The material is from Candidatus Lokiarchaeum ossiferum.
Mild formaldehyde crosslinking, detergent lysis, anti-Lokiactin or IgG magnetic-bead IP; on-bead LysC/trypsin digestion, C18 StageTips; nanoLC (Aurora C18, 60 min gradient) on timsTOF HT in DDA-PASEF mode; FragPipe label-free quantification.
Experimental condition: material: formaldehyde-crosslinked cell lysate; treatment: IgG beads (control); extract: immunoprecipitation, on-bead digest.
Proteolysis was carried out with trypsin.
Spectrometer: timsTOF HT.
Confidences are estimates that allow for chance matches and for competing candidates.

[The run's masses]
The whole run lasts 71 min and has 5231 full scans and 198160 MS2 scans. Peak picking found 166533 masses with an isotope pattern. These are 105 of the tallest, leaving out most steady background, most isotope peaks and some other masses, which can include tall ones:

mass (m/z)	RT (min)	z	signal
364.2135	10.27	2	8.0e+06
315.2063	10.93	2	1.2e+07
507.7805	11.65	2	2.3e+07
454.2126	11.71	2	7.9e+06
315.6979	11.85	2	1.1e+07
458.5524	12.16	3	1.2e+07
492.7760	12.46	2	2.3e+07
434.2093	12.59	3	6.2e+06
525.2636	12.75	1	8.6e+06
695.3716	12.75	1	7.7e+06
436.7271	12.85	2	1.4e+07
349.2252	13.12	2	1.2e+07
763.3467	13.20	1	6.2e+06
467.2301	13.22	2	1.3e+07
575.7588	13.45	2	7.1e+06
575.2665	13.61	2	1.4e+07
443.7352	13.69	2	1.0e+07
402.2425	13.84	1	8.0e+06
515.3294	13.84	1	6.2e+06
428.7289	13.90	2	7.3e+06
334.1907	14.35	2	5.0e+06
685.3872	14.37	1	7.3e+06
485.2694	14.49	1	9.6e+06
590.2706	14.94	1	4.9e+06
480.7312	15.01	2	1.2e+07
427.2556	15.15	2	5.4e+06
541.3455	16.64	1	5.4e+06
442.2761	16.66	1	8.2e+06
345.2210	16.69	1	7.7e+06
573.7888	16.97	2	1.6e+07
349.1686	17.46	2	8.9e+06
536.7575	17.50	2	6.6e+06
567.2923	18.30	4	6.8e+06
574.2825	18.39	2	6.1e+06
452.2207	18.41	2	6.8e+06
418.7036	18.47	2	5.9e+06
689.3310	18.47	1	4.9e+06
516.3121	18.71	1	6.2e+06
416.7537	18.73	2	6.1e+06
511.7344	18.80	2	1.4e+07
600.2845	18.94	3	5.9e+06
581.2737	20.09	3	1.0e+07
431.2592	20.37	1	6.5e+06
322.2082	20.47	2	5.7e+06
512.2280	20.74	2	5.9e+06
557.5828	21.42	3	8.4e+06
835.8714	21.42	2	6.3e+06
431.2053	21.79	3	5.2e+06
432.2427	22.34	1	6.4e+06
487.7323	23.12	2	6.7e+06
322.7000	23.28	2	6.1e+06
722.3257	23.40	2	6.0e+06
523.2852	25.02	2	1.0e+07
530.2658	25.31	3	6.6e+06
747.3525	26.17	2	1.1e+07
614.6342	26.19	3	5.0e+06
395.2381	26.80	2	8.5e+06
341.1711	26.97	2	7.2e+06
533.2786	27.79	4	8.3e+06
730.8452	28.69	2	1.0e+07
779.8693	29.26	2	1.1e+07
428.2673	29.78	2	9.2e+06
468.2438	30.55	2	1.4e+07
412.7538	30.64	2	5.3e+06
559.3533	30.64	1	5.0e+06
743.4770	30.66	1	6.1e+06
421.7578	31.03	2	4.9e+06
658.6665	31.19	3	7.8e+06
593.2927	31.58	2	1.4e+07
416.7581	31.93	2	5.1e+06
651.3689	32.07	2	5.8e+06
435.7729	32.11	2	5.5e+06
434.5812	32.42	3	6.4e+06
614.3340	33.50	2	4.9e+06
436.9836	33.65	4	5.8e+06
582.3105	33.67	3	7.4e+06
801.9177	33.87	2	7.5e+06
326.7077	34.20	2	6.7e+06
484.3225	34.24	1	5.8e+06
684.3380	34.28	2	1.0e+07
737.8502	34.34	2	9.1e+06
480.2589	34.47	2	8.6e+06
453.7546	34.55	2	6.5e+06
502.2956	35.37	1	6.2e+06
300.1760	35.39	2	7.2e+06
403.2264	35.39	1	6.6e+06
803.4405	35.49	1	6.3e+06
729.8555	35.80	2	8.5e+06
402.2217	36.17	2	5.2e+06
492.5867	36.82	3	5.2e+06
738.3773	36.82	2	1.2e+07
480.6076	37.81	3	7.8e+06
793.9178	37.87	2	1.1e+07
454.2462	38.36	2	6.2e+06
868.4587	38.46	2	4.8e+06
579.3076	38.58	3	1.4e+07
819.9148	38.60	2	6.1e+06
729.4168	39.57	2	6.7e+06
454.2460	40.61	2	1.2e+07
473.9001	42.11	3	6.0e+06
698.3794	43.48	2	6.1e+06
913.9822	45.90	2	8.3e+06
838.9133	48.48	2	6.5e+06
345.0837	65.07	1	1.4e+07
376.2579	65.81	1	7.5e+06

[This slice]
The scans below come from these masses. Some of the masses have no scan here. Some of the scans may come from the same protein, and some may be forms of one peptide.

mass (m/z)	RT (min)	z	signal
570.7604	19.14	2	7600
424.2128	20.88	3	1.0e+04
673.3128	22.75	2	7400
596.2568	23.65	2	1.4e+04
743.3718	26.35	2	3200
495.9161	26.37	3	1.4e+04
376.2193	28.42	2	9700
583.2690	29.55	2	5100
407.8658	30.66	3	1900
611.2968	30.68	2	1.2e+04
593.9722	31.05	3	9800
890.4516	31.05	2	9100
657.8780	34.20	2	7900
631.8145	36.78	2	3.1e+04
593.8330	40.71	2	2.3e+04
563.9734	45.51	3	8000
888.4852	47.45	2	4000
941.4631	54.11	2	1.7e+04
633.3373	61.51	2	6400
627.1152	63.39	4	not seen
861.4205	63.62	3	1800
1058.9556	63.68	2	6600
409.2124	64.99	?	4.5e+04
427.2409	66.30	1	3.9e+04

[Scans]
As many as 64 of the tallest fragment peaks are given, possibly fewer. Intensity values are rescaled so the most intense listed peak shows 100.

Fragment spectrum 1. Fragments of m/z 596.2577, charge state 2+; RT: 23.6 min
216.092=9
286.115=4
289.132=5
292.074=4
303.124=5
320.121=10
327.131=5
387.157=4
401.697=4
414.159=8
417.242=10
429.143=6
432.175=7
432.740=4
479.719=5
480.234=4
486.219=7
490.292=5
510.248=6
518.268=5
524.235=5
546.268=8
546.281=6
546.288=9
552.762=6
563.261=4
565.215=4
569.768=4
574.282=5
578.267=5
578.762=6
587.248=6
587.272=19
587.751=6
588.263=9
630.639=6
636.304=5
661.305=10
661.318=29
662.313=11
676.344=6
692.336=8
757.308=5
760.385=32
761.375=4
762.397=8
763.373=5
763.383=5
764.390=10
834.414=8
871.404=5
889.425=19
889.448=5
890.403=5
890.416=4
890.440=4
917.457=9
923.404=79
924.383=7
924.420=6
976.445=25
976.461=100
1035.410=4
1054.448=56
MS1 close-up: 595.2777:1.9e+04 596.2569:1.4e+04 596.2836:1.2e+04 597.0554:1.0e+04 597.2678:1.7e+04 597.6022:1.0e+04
Hits:
1. HMC(cam)SLQEMR, probability 99%
Source protein: Indolepyruvate oxidoreductase subunit IorA (NEF87_005012, A0ABY6I2C8)
Annotation: 289.132 is y2-NH3; 429.143 is b3; 563.261 is y4; 587.248 is p-H2O(2+); 587.751 is p-NH3(2+); 676.344 is y5; 757.308 is b6; 763.373 is y6; 923.404 is y7; 1054.448 is y8

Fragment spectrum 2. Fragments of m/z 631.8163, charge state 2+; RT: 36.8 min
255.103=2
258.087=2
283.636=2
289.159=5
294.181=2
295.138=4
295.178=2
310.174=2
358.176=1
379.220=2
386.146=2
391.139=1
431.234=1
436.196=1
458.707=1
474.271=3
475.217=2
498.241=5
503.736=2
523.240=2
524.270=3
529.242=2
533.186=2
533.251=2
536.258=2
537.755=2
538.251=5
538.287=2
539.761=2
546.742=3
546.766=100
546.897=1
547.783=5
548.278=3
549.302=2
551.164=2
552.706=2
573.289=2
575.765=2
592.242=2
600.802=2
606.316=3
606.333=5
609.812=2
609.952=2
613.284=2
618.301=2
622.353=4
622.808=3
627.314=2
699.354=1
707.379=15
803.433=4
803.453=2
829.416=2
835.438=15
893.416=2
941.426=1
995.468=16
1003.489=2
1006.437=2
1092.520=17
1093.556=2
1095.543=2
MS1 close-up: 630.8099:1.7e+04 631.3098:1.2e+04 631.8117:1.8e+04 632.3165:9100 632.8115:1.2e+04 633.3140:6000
Hits:
1. GIPC(cam)QTGFLNR, probability 95%
Source protein: Tetrahedral aminopeptidase (NEF87_002436, A0ABY6HRL5)
Annotation: 258.087 is int(PC(cam)); 289.159 is y2; 386.146 is int(PC(cam)Q); 498.241 is y8(2+); 537.755 is y9-H2O(2+); 546.766 is y9(2+); 606.333 is y5; 622.808 is p-H2O(2+); 707.379 is y6; 835.438 is y7; 995.468 is y8; 1092.520 is y9

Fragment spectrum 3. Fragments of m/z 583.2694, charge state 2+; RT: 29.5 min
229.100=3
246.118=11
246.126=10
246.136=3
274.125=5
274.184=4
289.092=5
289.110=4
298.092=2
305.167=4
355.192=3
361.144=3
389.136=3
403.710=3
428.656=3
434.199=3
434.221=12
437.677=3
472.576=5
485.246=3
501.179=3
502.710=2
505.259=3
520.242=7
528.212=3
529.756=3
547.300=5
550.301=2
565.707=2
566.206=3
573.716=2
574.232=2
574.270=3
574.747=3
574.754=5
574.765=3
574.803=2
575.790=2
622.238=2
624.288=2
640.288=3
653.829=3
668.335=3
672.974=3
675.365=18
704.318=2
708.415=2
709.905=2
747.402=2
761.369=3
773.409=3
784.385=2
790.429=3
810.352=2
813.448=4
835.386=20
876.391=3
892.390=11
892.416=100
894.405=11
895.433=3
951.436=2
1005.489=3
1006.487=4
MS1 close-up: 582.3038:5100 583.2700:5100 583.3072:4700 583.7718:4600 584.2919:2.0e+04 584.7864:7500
Hits:
1. C(cam)IGC(cam)QIC(cam)VR, probability 99%
Source protein: Indolepyruvate oxidoreductase subunit IorA (NEF87_005012, A0ABY6I2C8)
Annotation: 246.126 is a2; 274.125 is b2; 274.184 is y2; 434.221 is y3; 547.300 is y4; 574.270 is p-H2O(2+); 574.754 is p-NH3(2+); 675.365 is y5; 835.386 is y6; 892.416 is y7; 1005.489 is y8

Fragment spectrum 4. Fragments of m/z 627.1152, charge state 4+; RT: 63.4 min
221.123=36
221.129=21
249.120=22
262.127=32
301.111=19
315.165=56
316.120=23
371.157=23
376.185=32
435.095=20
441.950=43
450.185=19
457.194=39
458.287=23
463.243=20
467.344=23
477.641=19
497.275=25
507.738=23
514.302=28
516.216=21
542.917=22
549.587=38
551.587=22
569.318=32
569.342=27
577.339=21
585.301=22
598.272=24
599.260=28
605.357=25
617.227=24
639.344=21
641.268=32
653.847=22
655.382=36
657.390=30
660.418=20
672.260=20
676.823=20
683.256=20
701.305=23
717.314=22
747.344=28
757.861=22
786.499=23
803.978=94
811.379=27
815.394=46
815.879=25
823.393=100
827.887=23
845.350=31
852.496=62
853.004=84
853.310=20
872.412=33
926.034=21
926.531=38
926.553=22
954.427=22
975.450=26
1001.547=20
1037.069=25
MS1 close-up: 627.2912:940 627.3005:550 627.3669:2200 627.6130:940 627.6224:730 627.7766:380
Hits:
1. ISNLGGIFPGNLIGHEILIRPFK, probability 90%
Source protein: Tetrahedral aminopeptidase (NEF87_002436, A0ABY6HRL5)
Annotation: 315.165 is b3; 605.357 is y10(2+); 655.382 is b7; 660.418 is y5; 803.978 is y14(2+); 852.496 is y15(2+); 853.004 is y15(2+)+i; 926.034 is y16(2+); 926.531 is y16(2+)+i

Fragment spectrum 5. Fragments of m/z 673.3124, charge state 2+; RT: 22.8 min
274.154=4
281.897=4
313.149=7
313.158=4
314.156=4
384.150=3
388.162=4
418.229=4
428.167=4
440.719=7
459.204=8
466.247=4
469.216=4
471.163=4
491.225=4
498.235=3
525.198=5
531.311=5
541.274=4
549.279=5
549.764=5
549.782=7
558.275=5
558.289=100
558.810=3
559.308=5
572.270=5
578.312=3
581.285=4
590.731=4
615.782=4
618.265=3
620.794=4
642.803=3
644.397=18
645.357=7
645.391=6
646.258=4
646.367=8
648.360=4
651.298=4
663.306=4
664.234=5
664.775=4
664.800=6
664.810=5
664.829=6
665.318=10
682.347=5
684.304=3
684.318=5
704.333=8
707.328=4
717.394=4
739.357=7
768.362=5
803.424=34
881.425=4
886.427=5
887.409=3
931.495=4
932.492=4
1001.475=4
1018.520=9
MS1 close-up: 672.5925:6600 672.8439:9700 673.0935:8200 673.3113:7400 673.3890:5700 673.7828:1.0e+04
Hits:
1. LC(cam)NAFGPSGHER via the M+1 peak, probability 45%
Source protein: Tetrahedral aminopeptidase (NEF87_002436, A0ABY6HRL5), if the peptide is right
Annotation: 388.162 is b3; 459.204 is b4; 498.235 is y4; 646.258 is b6-NH3; 739.357 is y7; 886.427 is y8

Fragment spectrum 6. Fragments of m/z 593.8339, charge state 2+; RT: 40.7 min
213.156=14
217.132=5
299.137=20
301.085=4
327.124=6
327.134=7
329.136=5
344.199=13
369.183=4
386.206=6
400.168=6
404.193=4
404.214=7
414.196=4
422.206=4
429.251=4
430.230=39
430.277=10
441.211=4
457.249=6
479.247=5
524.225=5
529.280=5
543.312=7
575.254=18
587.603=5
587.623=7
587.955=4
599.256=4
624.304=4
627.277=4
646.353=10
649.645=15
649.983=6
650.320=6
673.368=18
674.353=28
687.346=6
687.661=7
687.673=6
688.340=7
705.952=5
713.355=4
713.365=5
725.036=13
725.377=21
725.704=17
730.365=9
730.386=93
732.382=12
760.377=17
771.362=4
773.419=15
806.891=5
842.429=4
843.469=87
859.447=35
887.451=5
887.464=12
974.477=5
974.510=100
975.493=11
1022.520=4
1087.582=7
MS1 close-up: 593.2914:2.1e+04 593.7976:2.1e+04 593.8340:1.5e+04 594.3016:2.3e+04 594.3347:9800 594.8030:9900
Hits:
1. VIMLGNEAIAR, probability 99%
Source protein: Indolepyruvate oxidoreductase subunit IorA (NEF87_005012, A0ABY6I2C8)
Annotation: 213.156 is b2; 344.199 is b3; 414.196 is int(LGNE); 430.277 is y4; 479.247 is y9-NH3(2+); 673.368 is y6; 713.355 is y7-NH3; 730.386 is y7; 843.469 is y8; 974.510 is y9; 1087.582 is y10

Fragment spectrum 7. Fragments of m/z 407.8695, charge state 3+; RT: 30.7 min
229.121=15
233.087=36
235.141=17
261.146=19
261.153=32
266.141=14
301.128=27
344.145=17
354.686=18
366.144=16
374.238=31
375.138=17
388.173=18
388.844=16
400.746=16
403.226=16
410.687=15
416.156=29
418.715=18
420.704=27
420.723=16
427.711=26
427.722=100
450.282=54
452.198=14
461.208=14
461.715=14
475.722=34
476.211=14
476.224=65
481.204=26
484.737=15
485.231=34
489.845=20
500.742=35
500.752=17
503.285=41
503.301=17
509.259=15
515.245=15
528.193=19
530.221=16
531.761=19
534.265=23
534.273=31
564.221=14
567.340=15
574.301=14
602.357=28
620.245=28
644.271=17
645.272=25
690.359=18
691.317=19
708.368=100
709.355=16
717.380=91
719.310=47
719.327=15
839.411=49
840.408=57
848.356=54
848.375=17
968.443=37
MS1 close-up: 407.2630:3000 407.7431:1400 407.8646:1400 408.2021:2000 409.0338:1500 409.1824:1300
Hits:
1. GFYHDVEIGGK, probability 99%
Source protein: Pyruvate kinase (NEF87_004534, A0ABY6HXJ5)
Annotation: 261.153 is y3; 344.145 is int(DVE); 374.238 is y4; 416.156 is int(YHD); 418.715 is y8-H2O(2+); 427.722 is y8(2+); 481.204 is int(HDVE); 500.742 is y9-NH3(2+); 503.285 is y5; 509.259 is y9(2+); 602.357 is y6; 620.245 is b5; 691.317 is a6; 717.380 is y7; 719.310 is b6; 848.356 is b7

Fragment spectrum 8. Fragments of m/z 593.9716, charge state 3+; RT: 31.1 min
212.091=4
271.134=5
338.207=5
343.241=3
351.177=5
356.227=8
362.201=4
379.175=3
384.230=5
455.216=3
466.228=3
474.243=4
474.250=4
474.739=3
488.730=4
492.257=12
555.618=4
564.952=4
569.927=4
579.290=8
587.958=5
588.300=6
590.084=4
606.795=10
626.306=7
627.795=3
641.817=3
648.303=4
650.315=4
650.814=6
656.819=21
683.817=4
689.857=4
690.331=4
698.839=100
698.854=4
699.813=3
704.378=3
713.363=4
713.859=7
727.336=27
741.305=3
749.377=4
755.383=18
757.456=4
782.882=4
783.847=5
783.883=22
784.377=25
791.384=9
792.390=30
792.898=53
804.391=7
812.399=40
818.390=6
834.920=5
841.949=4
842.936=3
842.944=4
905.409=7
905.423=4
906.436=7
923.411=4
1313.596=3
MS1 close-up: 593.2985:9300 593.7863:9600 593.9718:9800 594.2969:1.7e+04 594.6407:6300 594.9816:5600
Hits:
1. GVNIPSGHLSTENPTEK, probability 99%
Source protein: Pyruvate kinase (NEF87_004534, A0ABY6HXJ5)
Annotation: 379.175 is int(PSGH); 384.230 is b4; 474.250 is y4; 492.257 is int(PSGHL); 579.290 is int(PSGHLS); 587.958 is p-H2O(3+); 588.300 is y5; 606.795 is y11(2+); 650.315 is y12(2+); 650.814 is y12(2+)+i; 690.331 is y13-NH3(2+); 698.839 is y13(2+); 755.383 is y14(2+); 812.399 is y15(2+); 818.390 is y7; 905.423 is y8

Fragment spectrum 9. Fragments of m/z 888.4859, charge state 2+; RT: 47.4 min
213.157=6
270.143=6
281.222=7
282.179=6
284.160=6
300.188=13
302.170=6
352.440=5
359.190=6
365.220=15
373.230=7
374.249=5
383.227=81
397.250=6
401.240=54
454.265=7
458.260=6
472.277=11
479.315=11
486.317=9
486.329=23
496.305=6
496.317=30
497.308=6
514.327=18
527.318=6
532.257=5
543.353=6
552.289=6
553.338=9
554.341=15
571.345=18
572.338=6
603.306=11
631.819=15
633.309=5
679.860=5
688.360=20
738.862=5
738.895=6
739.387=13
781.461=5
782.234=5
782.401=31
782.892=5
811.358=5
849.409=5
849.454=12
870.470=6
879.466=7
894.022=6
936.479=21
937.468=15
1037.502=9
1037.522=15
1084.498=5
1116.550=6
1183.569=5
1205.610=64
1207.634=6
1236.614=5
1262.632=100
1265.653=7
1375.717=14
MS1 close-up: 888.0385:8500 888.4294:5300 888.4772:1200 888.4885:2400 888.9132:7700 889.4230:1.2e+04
Hits:
1. IVSTIGPATSSEEMLLK, probability 99%
Source protein: Pyruvate kinase (NEF87_004534, A0ABY6HXJ5)
Annotation: 213.157 is b2; 270.143 is int(PAT); 282.179 is b3-H2O; 284.160 is int(STI-H2O); 300.188 is b3; 302.170 is int(STI); 383.227 is b4-H2O; 401.240 is b4; 486.329 is a5; 496.317 is b5-H2O; 514.327 is b5; 543.353 is a6; 553.338 is b6-H2O; 571.345 is b6; 603.306 is y11(2+); 631.819 is y12(2+); 688.360 is y13(2+); 738.895 is y14(2+); 782.401 is y15(2+); 879.466 is p-H2O(2+); 936.479 is y8; 1037.522 is y9; 1205.610 is y11; 1262.632 is y12; 1375.717 is y13

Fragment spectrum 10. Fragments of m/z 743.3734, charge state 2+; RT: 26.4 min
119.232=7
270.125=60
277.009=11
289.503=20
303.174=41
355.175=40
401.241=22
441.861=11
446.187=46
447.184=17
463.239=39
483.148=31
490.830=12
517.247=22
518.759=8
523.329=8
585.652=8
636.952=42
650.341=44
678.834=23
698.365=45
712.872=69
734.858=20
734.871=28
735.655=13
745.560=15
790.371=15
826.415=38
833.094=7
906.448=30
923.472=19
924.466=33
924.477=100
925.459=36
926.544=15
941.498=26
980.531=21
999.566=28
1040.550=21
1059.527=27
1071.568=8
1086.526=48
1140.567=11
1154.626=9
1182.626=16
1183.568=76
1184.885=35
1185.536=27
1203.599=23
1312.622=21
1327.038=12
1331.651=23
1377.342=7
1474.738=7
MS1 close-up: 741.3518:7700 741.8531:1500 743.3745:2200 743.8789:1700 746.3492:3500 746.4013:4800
Hits:
1. WVC(cam)VPSNSRPQR, probability 90%
Source protein: Indolepyruvate oxidoreductase subunit IorA (NEF87_005012, A0ABY6I2C8)
Annotation: 303.174 is y2; 446.187 is b3; 650.341 is y11(2+); 734.858 is p-NH3(2+); 826.415 is y7-H2O; 923.472 is y8-H2O; 924.466 is y8-NH3; 941.498 is y8; 1040.550 is y9; 1086.526 is b9; 1183.568 is b10

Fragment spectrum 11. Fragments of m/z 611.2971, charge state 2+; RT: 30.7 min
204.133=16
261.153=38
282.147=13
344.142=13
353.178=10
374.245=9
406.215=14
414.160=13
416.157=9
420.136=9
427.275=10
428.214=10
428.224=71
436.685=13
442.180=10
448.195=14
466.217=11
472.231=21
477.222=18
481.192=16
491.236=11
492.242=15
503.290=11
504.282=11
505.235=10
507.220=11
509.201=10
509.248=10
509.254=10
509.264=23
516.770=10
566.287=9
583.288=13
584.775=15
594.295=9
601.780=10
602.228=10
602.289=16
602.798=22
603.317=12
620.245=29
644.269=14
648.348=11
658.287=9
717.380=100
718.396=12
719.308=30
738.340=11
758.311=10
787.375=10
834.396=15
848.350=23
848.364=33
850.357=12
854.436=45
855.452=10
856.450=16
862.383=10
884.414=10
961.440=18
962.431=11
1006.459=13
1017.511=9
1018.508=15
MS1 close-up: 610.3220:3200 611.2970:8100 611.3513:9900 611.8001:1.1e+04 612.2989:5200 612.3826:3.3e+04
The same neutral mass as scan 7, at another charge and at about the same time. Recurring here: scan 7's b5, b6, b7, y3, y4, y5, y7 and y9(2+).
Hits:
1. GFYHDVEIGGK, probability 99%
Source protein: Pyruvate kinase (NEF87_004534, A0ABY6HXJ5)
Annotation: 204.133 is y2; 261.153 is y3; 344.142 is int(DVE); 374.245 is y4; 416.157 is int(YHD); 448.195 is int(FYH); 503.290 is y5; 509.254 is y9(2+); 602.228 is b5-H2O; 602.289 is p-H2O(2+); 620.245 is b5; 717.380 is y7; 719.308 is b6; 848.364 is b7; 854.436 is y8; 961.440 is b8; 1017.511 is y9

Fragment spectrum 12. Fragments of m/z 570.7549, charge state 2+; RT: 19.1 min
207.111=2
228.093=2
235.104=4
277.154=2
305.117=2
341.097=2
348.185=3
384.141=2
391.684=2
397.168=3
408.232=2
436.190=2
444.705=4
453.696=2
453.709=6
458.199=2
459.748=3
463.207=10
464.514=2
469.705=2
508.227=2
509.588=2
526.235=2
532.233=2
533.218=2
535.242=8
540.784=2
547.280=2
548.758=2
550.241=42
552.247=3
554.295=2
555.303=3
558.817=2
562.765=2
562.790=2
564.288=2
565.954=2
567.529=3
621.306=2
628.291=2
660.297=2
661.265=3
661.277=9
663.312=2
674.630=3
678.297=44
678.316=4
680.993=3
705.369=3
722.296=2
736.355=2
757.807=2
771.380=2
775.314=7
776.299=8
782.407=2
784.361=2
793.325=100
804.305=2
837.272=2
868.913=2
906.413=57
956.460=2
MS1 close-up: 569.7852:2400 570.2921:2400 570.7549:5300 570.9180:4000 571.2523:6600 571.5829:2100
Hits:
1. AYIDQSQC(cam)R, probability 99%
Source protein: Indolepyruvate oxidoreductase subunit IorA (NEF87_005012, A0ABY6I2C8)
Annotation: 207.111 is a2; 235.104 is b2; 277.154 is int(YI); 397.168 is y6(2+); 444.705 is y7-H2O(2+); 453.709 is y7(2+); 463.207 is y3; 526.235 is y8-H2O(2+); 532.233 is y4-H2O; 533.218 is y4-NH3; 535.242 is y8(2+); 550.241 is y4; 660.297 is b6-H2O; 661.277 is b6-NH3; 678.297 is y5; 678.316 is b6; 775.314 is y6-H2O; 776.299 is y6-NH3; 793.325 is y6; 906.413 is y7

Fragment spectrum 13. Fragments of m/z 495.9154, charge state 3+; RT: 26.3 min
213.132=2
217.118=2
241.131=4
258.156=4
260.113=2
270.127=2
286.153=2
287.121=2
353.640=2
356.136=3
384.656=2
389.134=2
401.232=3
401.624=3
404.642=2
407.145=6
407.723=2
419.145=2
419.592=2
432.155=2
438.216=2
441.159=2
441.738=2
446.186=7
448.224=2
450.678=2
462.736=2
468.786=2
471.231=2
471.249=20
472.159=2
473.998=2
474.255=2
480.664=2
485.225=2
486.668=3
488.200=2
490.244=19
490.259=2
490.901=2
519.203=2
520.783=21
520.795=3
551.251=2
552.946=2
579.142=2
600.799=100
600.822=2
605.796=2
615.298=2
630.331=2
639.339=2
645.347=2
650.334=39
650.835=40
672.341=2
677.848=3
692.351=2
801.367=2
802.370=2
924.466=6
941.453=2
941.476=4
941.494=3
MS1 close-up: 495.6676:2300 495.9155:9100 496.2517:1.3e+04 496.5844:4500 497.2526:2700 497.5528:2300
The same neutral mass as scan 10, in a different charge state and at about the same time. The peaks in common include that scan's b3, y8 and y11(2+).
Hits:
1. WVC(cam)VPSNSRPQR, probability 90%
Source protein: Indolepyruvate oxidoreductase subunit IorA (NEF87_005012, A0ABY6I2C8)
Annotation: 286.153 is b2; 446.186 is b3; 462.736 is y8-NH3(2+); 471.249 is y8(2+); 490.244 is p-NH3(3+); 520.783 is y9(2+); 600.799 is y10(2+); 650.334 is y11(2+); 650.835 is y11(2+)+i; 924.466 is y8-NH3; 941.494 is y8

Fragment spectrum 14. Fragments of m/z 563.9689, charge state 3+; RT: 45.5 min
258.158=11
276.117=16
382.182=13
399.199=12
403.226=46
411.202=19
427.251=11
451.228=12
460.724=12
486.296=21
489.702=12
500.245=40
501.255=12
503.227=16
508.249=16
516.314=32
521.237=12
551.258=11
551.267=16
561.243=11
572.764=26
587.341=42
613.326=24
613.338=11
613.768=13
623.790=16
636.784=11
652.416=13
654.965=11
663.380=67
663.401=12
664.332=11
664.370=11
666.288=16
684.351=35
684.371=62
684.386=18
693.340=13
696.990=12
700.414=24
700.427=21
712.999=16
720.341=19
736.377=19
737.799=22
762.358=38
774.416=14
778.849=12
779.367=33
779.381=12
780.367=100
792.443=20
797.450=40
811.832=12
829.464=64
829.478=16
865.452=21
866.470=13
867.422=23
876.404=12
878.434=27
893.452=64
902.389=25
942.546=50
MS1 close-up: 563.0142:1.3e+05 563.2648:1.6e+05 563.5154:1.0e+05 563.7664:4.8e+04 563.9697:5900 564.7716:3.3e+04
Hits:
1. YRPEFSILAITHDK, probability 99%
Source protein: Pyruvate kinase (NEF87_004534, A0ABY6HXJ5)
Annotation: 399.199 is y3; 500.245 is y4; 613.326 is y5; 684.371 is y6; 693.340 is b5; 762.358 is b6-H2O; 780.367 is b6; 797.450 is y7; 865.452 is a7; 893.452 is b7
Probable co-eluting peptide: AIIEITPEIK/2 at m/z 563.84, with 587.341 is y5; 700.427 is y6; 829.464 is y7; 942.546 is y8

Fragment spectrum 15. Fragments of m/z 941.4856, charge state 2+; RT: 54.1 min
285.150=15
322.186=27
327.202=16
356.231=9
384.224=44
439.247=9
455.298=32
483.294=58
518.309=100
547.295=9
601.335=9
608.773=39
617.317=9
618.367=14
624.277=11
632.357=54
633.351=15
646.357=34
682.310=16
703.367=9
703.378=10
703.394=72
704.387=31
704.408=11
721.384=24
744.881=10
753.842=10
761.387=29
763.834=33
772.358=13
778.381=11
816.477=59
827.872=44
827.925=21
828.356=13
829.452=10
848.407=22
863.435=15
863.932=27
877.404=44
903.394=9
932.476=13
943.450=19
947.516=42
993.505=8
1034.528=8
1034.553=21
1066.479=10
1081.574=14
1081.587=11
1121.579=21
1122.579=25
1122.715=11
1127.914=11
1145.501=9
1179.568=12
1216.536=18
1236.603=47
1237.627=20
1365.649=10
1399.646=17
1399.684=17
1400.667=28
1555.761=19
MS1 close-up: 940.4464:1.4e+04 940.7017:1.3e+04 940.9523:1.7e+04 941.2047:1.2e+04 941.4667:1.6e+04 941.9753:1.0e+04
Hits:
1. GVAVGVYDSSMIANPVFR, probability 99%
Source protein: Tetrahedral aminopeptidase (NEF87_002436, A0ABY6HRL5)
Annotation: 322.186 is y2; 327.202 is b4; 356.231 is a5; 384.224 is b5; 455.298 is a6; 483.294 is b6; 518.309 is y4; 632.357 is y5; 646.357 is b7; 703.394 is y6; 761.387 is b8; 778.381 is y14(2+); 816.477 is y7; 827.925 is y15(2+); 848.407 is b9; 863.435 is y16(2+); 863.932 is y16(2+)+i; 932.476 is p-H2O(2+); 947.516 is y8; 1034.553 is y9; 1066.479 is b11; 1121.579 is y10; 1122.579 is y10+i; 1179.568 is b12; 1236.603 is y11; 1399.684 is y12; 1555.761 is y14

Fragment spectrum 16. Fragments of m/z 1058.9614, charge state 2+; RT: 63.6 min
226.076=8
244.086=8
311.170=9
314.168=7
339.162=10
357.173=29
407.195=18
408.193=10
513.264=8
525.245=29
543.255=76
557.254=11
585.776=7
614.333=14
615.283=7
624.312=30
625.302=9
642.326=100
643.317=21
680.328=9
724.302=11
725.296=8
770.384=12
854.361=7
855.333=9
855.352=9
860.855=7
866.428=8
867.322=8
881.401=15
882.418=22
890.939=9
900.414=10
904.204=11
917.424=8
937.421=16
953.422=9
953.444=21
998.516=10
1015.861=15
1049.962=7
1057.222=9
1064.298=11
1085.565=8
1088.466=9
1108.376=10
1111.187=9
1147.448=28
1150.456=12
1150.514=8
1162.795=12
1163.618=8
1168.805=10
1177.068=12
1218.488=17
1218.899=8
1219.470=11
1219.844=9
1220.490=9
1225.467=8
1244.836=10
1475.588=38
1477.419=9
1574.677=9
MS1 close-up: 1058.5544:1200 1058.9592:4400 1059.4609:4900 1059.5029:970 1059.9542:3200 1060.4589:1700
Hits:
1. ENIWVQEAYEMDAMMEK, probability 99%
Source protein: Indolepyruvate oxidoreductase subunit IorA (NEF87_005012, A0ABY6I2C8)
Annotation: 339.162 is b3-H2O; 357.173 is b3; 407.195 is y3; 525.245 is b4-H2O; 543.255 is b4; 614.333 is a5; 624.312 is b5-H2O; 625.302 is b5-NH3; 642.326 is b5; 724.302 is y6; 770.384 is b6; 855.333 is y7; 937.421 is y15(2+); 953.444 is b8-NH3; 1049.962 is p-H2O(2+); 1147.448 is y9; 1218.488 is y10; 1475.588 is y12; 1574.677 is y13

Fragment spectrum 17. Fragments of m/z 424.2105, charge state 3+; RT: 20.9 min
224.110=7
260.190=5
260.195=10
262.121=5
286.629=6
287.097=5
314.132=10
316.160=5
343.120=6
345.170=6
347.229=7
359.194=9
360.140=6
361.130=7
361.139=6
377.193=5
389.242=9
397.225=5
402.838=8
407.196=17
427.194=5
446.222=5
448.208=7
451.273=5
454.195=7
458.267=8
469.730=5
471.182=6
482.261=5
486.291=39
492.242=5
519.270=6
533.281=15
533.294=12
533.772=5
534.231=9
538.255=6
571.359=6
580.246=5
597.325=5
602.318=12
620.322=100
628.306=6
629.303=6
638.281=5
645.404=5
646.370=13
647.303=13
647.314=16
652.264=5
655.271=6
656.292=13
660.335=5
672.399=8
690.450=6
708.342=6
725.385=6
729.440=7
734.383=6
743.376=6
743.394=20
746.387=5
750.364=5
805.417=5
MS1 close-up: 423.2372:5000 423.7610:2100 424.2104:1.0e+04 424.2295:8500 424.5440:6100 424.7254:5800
Hits:
1. DAKPDEEPEIK, probability 90%
Source protein: Tetrahedral aminopeptidase (NEF87_002436, A0ABY6HRL5)
Annotation: 260.195 is y2; 389.242 is y3; 469.730 is y8-H2O(2+); 486.291 is y4; 533.772 is y9-H2O(2+); 597.325 is y5-H2O; 638.281 is b6-H2O; 656.292 is b6

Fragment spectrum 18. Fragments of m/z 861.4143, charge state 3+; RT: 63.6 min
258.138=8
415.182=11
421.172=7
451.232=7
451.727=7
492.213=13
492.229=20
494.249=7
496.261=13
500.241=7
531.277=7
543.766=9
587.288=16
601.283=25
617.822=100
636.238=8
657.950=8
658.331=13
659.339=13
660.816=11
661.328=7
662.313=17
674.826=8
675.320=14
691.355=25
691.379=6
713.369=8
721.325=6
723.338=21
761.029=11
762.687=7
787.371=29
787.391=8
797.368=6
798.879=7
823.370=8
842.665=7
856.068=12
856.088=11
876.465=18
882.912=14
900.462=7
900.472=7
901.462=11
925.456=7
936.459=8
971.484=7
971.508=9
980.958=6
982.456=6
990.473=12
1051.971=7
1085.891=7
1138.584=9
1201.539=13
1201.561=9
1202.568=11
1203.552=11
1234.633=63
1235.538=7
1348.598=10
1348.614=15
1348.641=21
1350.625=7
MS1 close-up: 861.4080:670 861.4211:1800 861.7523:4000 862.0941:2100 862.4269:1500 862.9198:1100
Hits:
1. RMEGIAEIADDFPFNGLTISEEK, probability 99%
Source protein: Indolepyruvate oxidoreductase subunit IorA (NEF87_005012, A0ABY6I2C8)
Annotation: 415.182 is int(IADD); 492.229 is y4; 543.766 is b10(2+); 587.288 is b5; 601.283 is b11(2+); 617.822 is y11(2+); 658.331 is b6; 674.826 is b12(2+); 691.355 is y12(2+); 723.338 is b13(2+); 787.371 is b7; 797.368 is y14-H2O(2+); 876.465 is y8; 900.462 is b8; 971.508 is b9; 980.958 is b18-NH3(2+); 1201.561 is b11; 1202.568 is b11+i; 1234.633 is y11; 1348.614 is b12

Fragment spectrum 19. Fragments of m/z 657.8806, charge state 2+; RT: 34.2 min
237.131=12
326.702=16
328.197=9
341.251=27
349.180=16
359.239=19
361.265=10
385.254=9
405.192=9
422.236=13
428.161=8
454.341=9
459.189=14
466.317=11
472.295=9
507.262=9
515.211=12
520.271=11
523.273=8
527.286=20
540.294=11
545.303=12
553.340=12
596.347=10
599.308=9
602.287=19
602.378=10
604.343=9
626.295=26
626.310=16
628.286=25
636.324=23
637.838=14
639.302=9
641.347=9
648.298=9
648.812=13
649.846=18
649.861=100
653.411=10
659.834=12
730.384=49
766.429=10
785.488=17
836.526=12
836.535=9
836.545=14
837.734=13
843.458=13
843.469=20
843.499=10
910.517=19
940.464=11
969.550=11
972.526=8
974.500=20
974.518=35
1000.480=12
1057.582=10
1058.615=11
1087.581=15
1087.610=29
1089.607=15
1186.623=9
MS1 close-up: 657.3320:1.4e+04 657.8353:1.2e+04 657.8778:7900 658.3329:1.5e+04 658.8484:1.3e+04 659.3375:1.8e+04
Against scan 6, the neutral mass is about 128.09 Da heavier. Recurring here: that scan's y7, y8, y9 and y10. Shifted by that mass: scan 6's b2 to 341.251 (b3 here), b3 to 472.295 (b4 here).
Hits:
1. KVIMLGNEAIAR, probability 90%
Source protein: Indolepyruvate oxidoreductase subunit IorA (NEF87_005012, A0ABY6I2C8)
Annotation: 341.251 is b3; 359.239 is y3; 422.236 is y8(2+); 472.295 is b4; 730.384 is y7; 843.469 is y8; 974.500 is y9; 1087.581 is y10

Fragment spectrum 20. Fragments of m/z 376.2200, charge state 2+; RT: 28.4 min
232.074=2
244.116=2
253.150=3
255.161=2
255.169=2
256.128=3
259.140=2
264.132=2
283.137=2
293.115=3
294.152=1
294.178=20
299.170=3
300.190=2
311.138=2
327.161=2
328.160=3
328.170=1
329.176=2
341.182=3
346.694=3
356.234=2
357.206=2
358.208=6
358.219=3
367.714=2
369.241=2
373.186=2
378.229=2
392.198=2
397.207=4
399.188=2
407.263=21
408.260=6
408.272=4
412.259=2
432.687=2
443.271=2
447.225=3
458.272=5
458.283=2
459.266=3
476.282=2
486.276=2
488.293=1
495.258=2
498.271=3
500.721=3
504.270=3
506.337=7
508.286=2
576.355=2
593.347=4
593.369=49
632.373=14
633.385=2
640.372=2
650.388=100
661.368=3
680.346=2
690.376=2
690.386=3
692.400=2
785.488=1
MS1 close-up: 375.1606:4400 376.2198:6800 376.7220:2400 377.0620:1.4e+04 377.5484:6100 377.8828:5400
Hits:
1. TGSVIFK, probability 99%
Source protein: Tetrahedral aminopeptidase (NEF87_002436, A0ABY6HRL5)
Annotation: 294.178 is y2; 300.190 is int(SVI); 327.161 is b4-H2O; 367.714 is p-NH3(2+); 407.263 is y3; 506.337 is y4; 593.369 is y5; 632.373 is y6-H2O; 650.388 is y6

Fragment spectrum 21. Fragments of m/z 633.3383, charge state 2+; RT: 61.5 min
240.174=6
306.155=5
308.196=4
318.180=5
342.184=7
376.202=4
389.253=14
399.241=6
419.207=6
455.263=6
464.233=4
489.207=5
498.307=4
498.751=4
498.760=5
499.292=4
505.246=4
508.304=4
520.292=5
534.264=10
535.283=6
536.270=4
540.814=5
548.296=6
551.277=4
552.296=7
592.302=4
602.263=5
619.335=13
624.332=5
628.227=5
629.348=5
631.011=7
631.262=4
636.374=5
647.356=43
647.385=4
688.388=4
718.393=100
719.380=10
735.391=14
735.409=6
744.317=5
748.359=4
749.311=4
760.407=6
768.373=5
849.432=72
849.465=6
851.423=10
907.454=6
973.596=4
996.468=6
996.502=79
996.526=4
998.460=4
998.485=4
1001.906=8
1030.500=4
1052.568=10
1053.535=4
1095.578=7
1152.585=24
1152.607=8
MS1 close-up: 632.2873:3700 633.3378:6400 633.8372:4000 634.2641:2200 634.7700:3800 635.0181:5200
Hits:
1. IGVFMALEVMR, probability 99%
Source protein: Tetrahedral aminopeptidase (NEF87_002436, A0ABY6HRL5)
Annotation: 306.155 is y2; 399.241 is b4-H2O; 498.751 is y8(2+); 534.264 is y4; 548.296 is b5; 619.335 is b6; 624.332 is p-H2O(2+); 629.348 is y5-H2O; 647.356 is y5; 718.393 is y6; 849.432 is y7; 996.502 is y8; 1095.578 is y9; 1152.585 is y10

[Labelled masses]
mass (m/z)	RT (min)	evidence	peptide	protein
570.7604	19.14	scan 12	AYIDQSQC(cam)R	Indolepyruvate oxidoreductase subunit IorA (A0ABY6I2C8)
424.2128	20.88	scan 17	DAKPDEEPEIK	Tetrahedral aminopeptidase (A0ABY6HRL5)
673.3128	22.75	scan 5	LC(cam)NAFGPSGHER via the M+1 peak (only a guess)	Tetrahedral aminopeptidase (A0ABY6HRL5), if the peptide is right
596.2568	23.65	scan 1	HMC(cam)SLQEMR	Indolepyruvate oxidoreductase subunit IorA (A0ABY6I2C8)
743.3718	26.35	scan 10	WVC(cam)VPSNSRPQR	Indolepyruvate oxidoreductase subunit IorA (A0ABY6I2C8)
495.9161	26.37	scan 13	WVC(cam)VPSNSRPQR	Indolepyruvate oxidoreductase subunit IorA (A0ABY6I2C8)
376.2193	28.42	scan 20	TGSVIFK	Tetrahedral aminopeptidase (A0ABY6HRL5)
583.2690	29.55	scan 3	C(cam)IGC(cam)QIC(cam)VR	Indolepyruvate oxidoreductase subunit IorA (A0ABY6I2C8)
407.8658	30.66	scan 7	GFYHDVEIGGK	Pyruvate kinase (A0ABY6HXJ5)
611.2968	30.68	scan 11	GFYHDVEIGGK	Pyruvate kinase (A0ABY6HXJ5)
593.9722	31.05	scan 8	GVNIPSGHLSTENPTEK	Pyruvate kinase (A0ABY6HXJ5)
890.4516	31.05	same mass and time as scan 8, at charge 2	GVNIPSGHLSTENPTEK	Pyruvate kinase (A0ABY6HXJ5)
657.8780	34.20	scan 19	KVIMLGNEAIAR	Indolepyruvate oxidoreductase subunit IorA (A0ABY6I2C8)
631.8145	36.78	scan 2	GIPC(cam)QTGFLNR	Tetrahedral aminopeptidase (A0ABY6HRL5)
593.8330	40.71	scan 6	VIMLGNEAIAR	Indolepyruvate oxidoreductase subunit IorA (A0ABY6I2C8)
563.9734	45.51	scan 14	YRPEFSILAITHDK	Pyruvate kinase (A0ABY6HXJ5)
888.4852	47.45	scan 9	IVSTIGPATSSEEMLLK	Pyruvate kinase (A0ABY6HXJ5)
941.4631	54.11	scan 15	GVAVGVYDSSMIANPVFR	Tetrahedral aminopeptidase (A0ABY6HRL5)
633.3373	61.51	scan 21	IGVFMALEVMR	Tetrahedral aminopeptidase (A0ABY6HRL5)
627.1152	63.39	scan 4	ISNLGGIFPGNLIGHEILIRPFK	Tetrahedral aminopeptidase (A0ABY6HRL5)
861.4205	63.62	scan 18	RMEGIAEIADDFPFNGLTISEEK	Indolepyruvate oxidoreductase subunit IorA (A0ABY6I2C8)
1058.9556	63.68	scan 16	ENIWVQEAYEMDAMMEK	Indolepyruvate oxidoreductase subunit IorA (A0ABY6I2C8)
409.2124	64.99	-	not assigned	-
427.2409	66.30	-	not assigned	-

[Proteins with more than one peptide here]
- Scans 1, 3, 6, 10, 12, 13, 16, 18 and 19: 8 peptides of Indolepyruvate oxidoreductase subunit IorA (NEF87_005012, A0ABY6I2C8). These scans cover residues 17-28, 209-220, 226-248, 525-541, 558-566, 585-593 and 609-617 of its 636 residues.
- Scans 2, 4, 15, 17, 20 and 21: 6 peptides of Tetrahedral aminopeptidase (NEF87_002436, A0ABY6HRL5). These scans cover residues 47-53, 85-107, 177-187, 201-211, 275-292 and 303-313 of its 377 residues. Scan 5 may belong here too.
- Scans 7, 8, 9, 11 and 14: 4 peptides of Pyruvate kinase (NEF87_004534, A0ABY6HXJ5). These scans cover residues 15-31, 116-126, 163-179 and 400-413 of its 503 residues.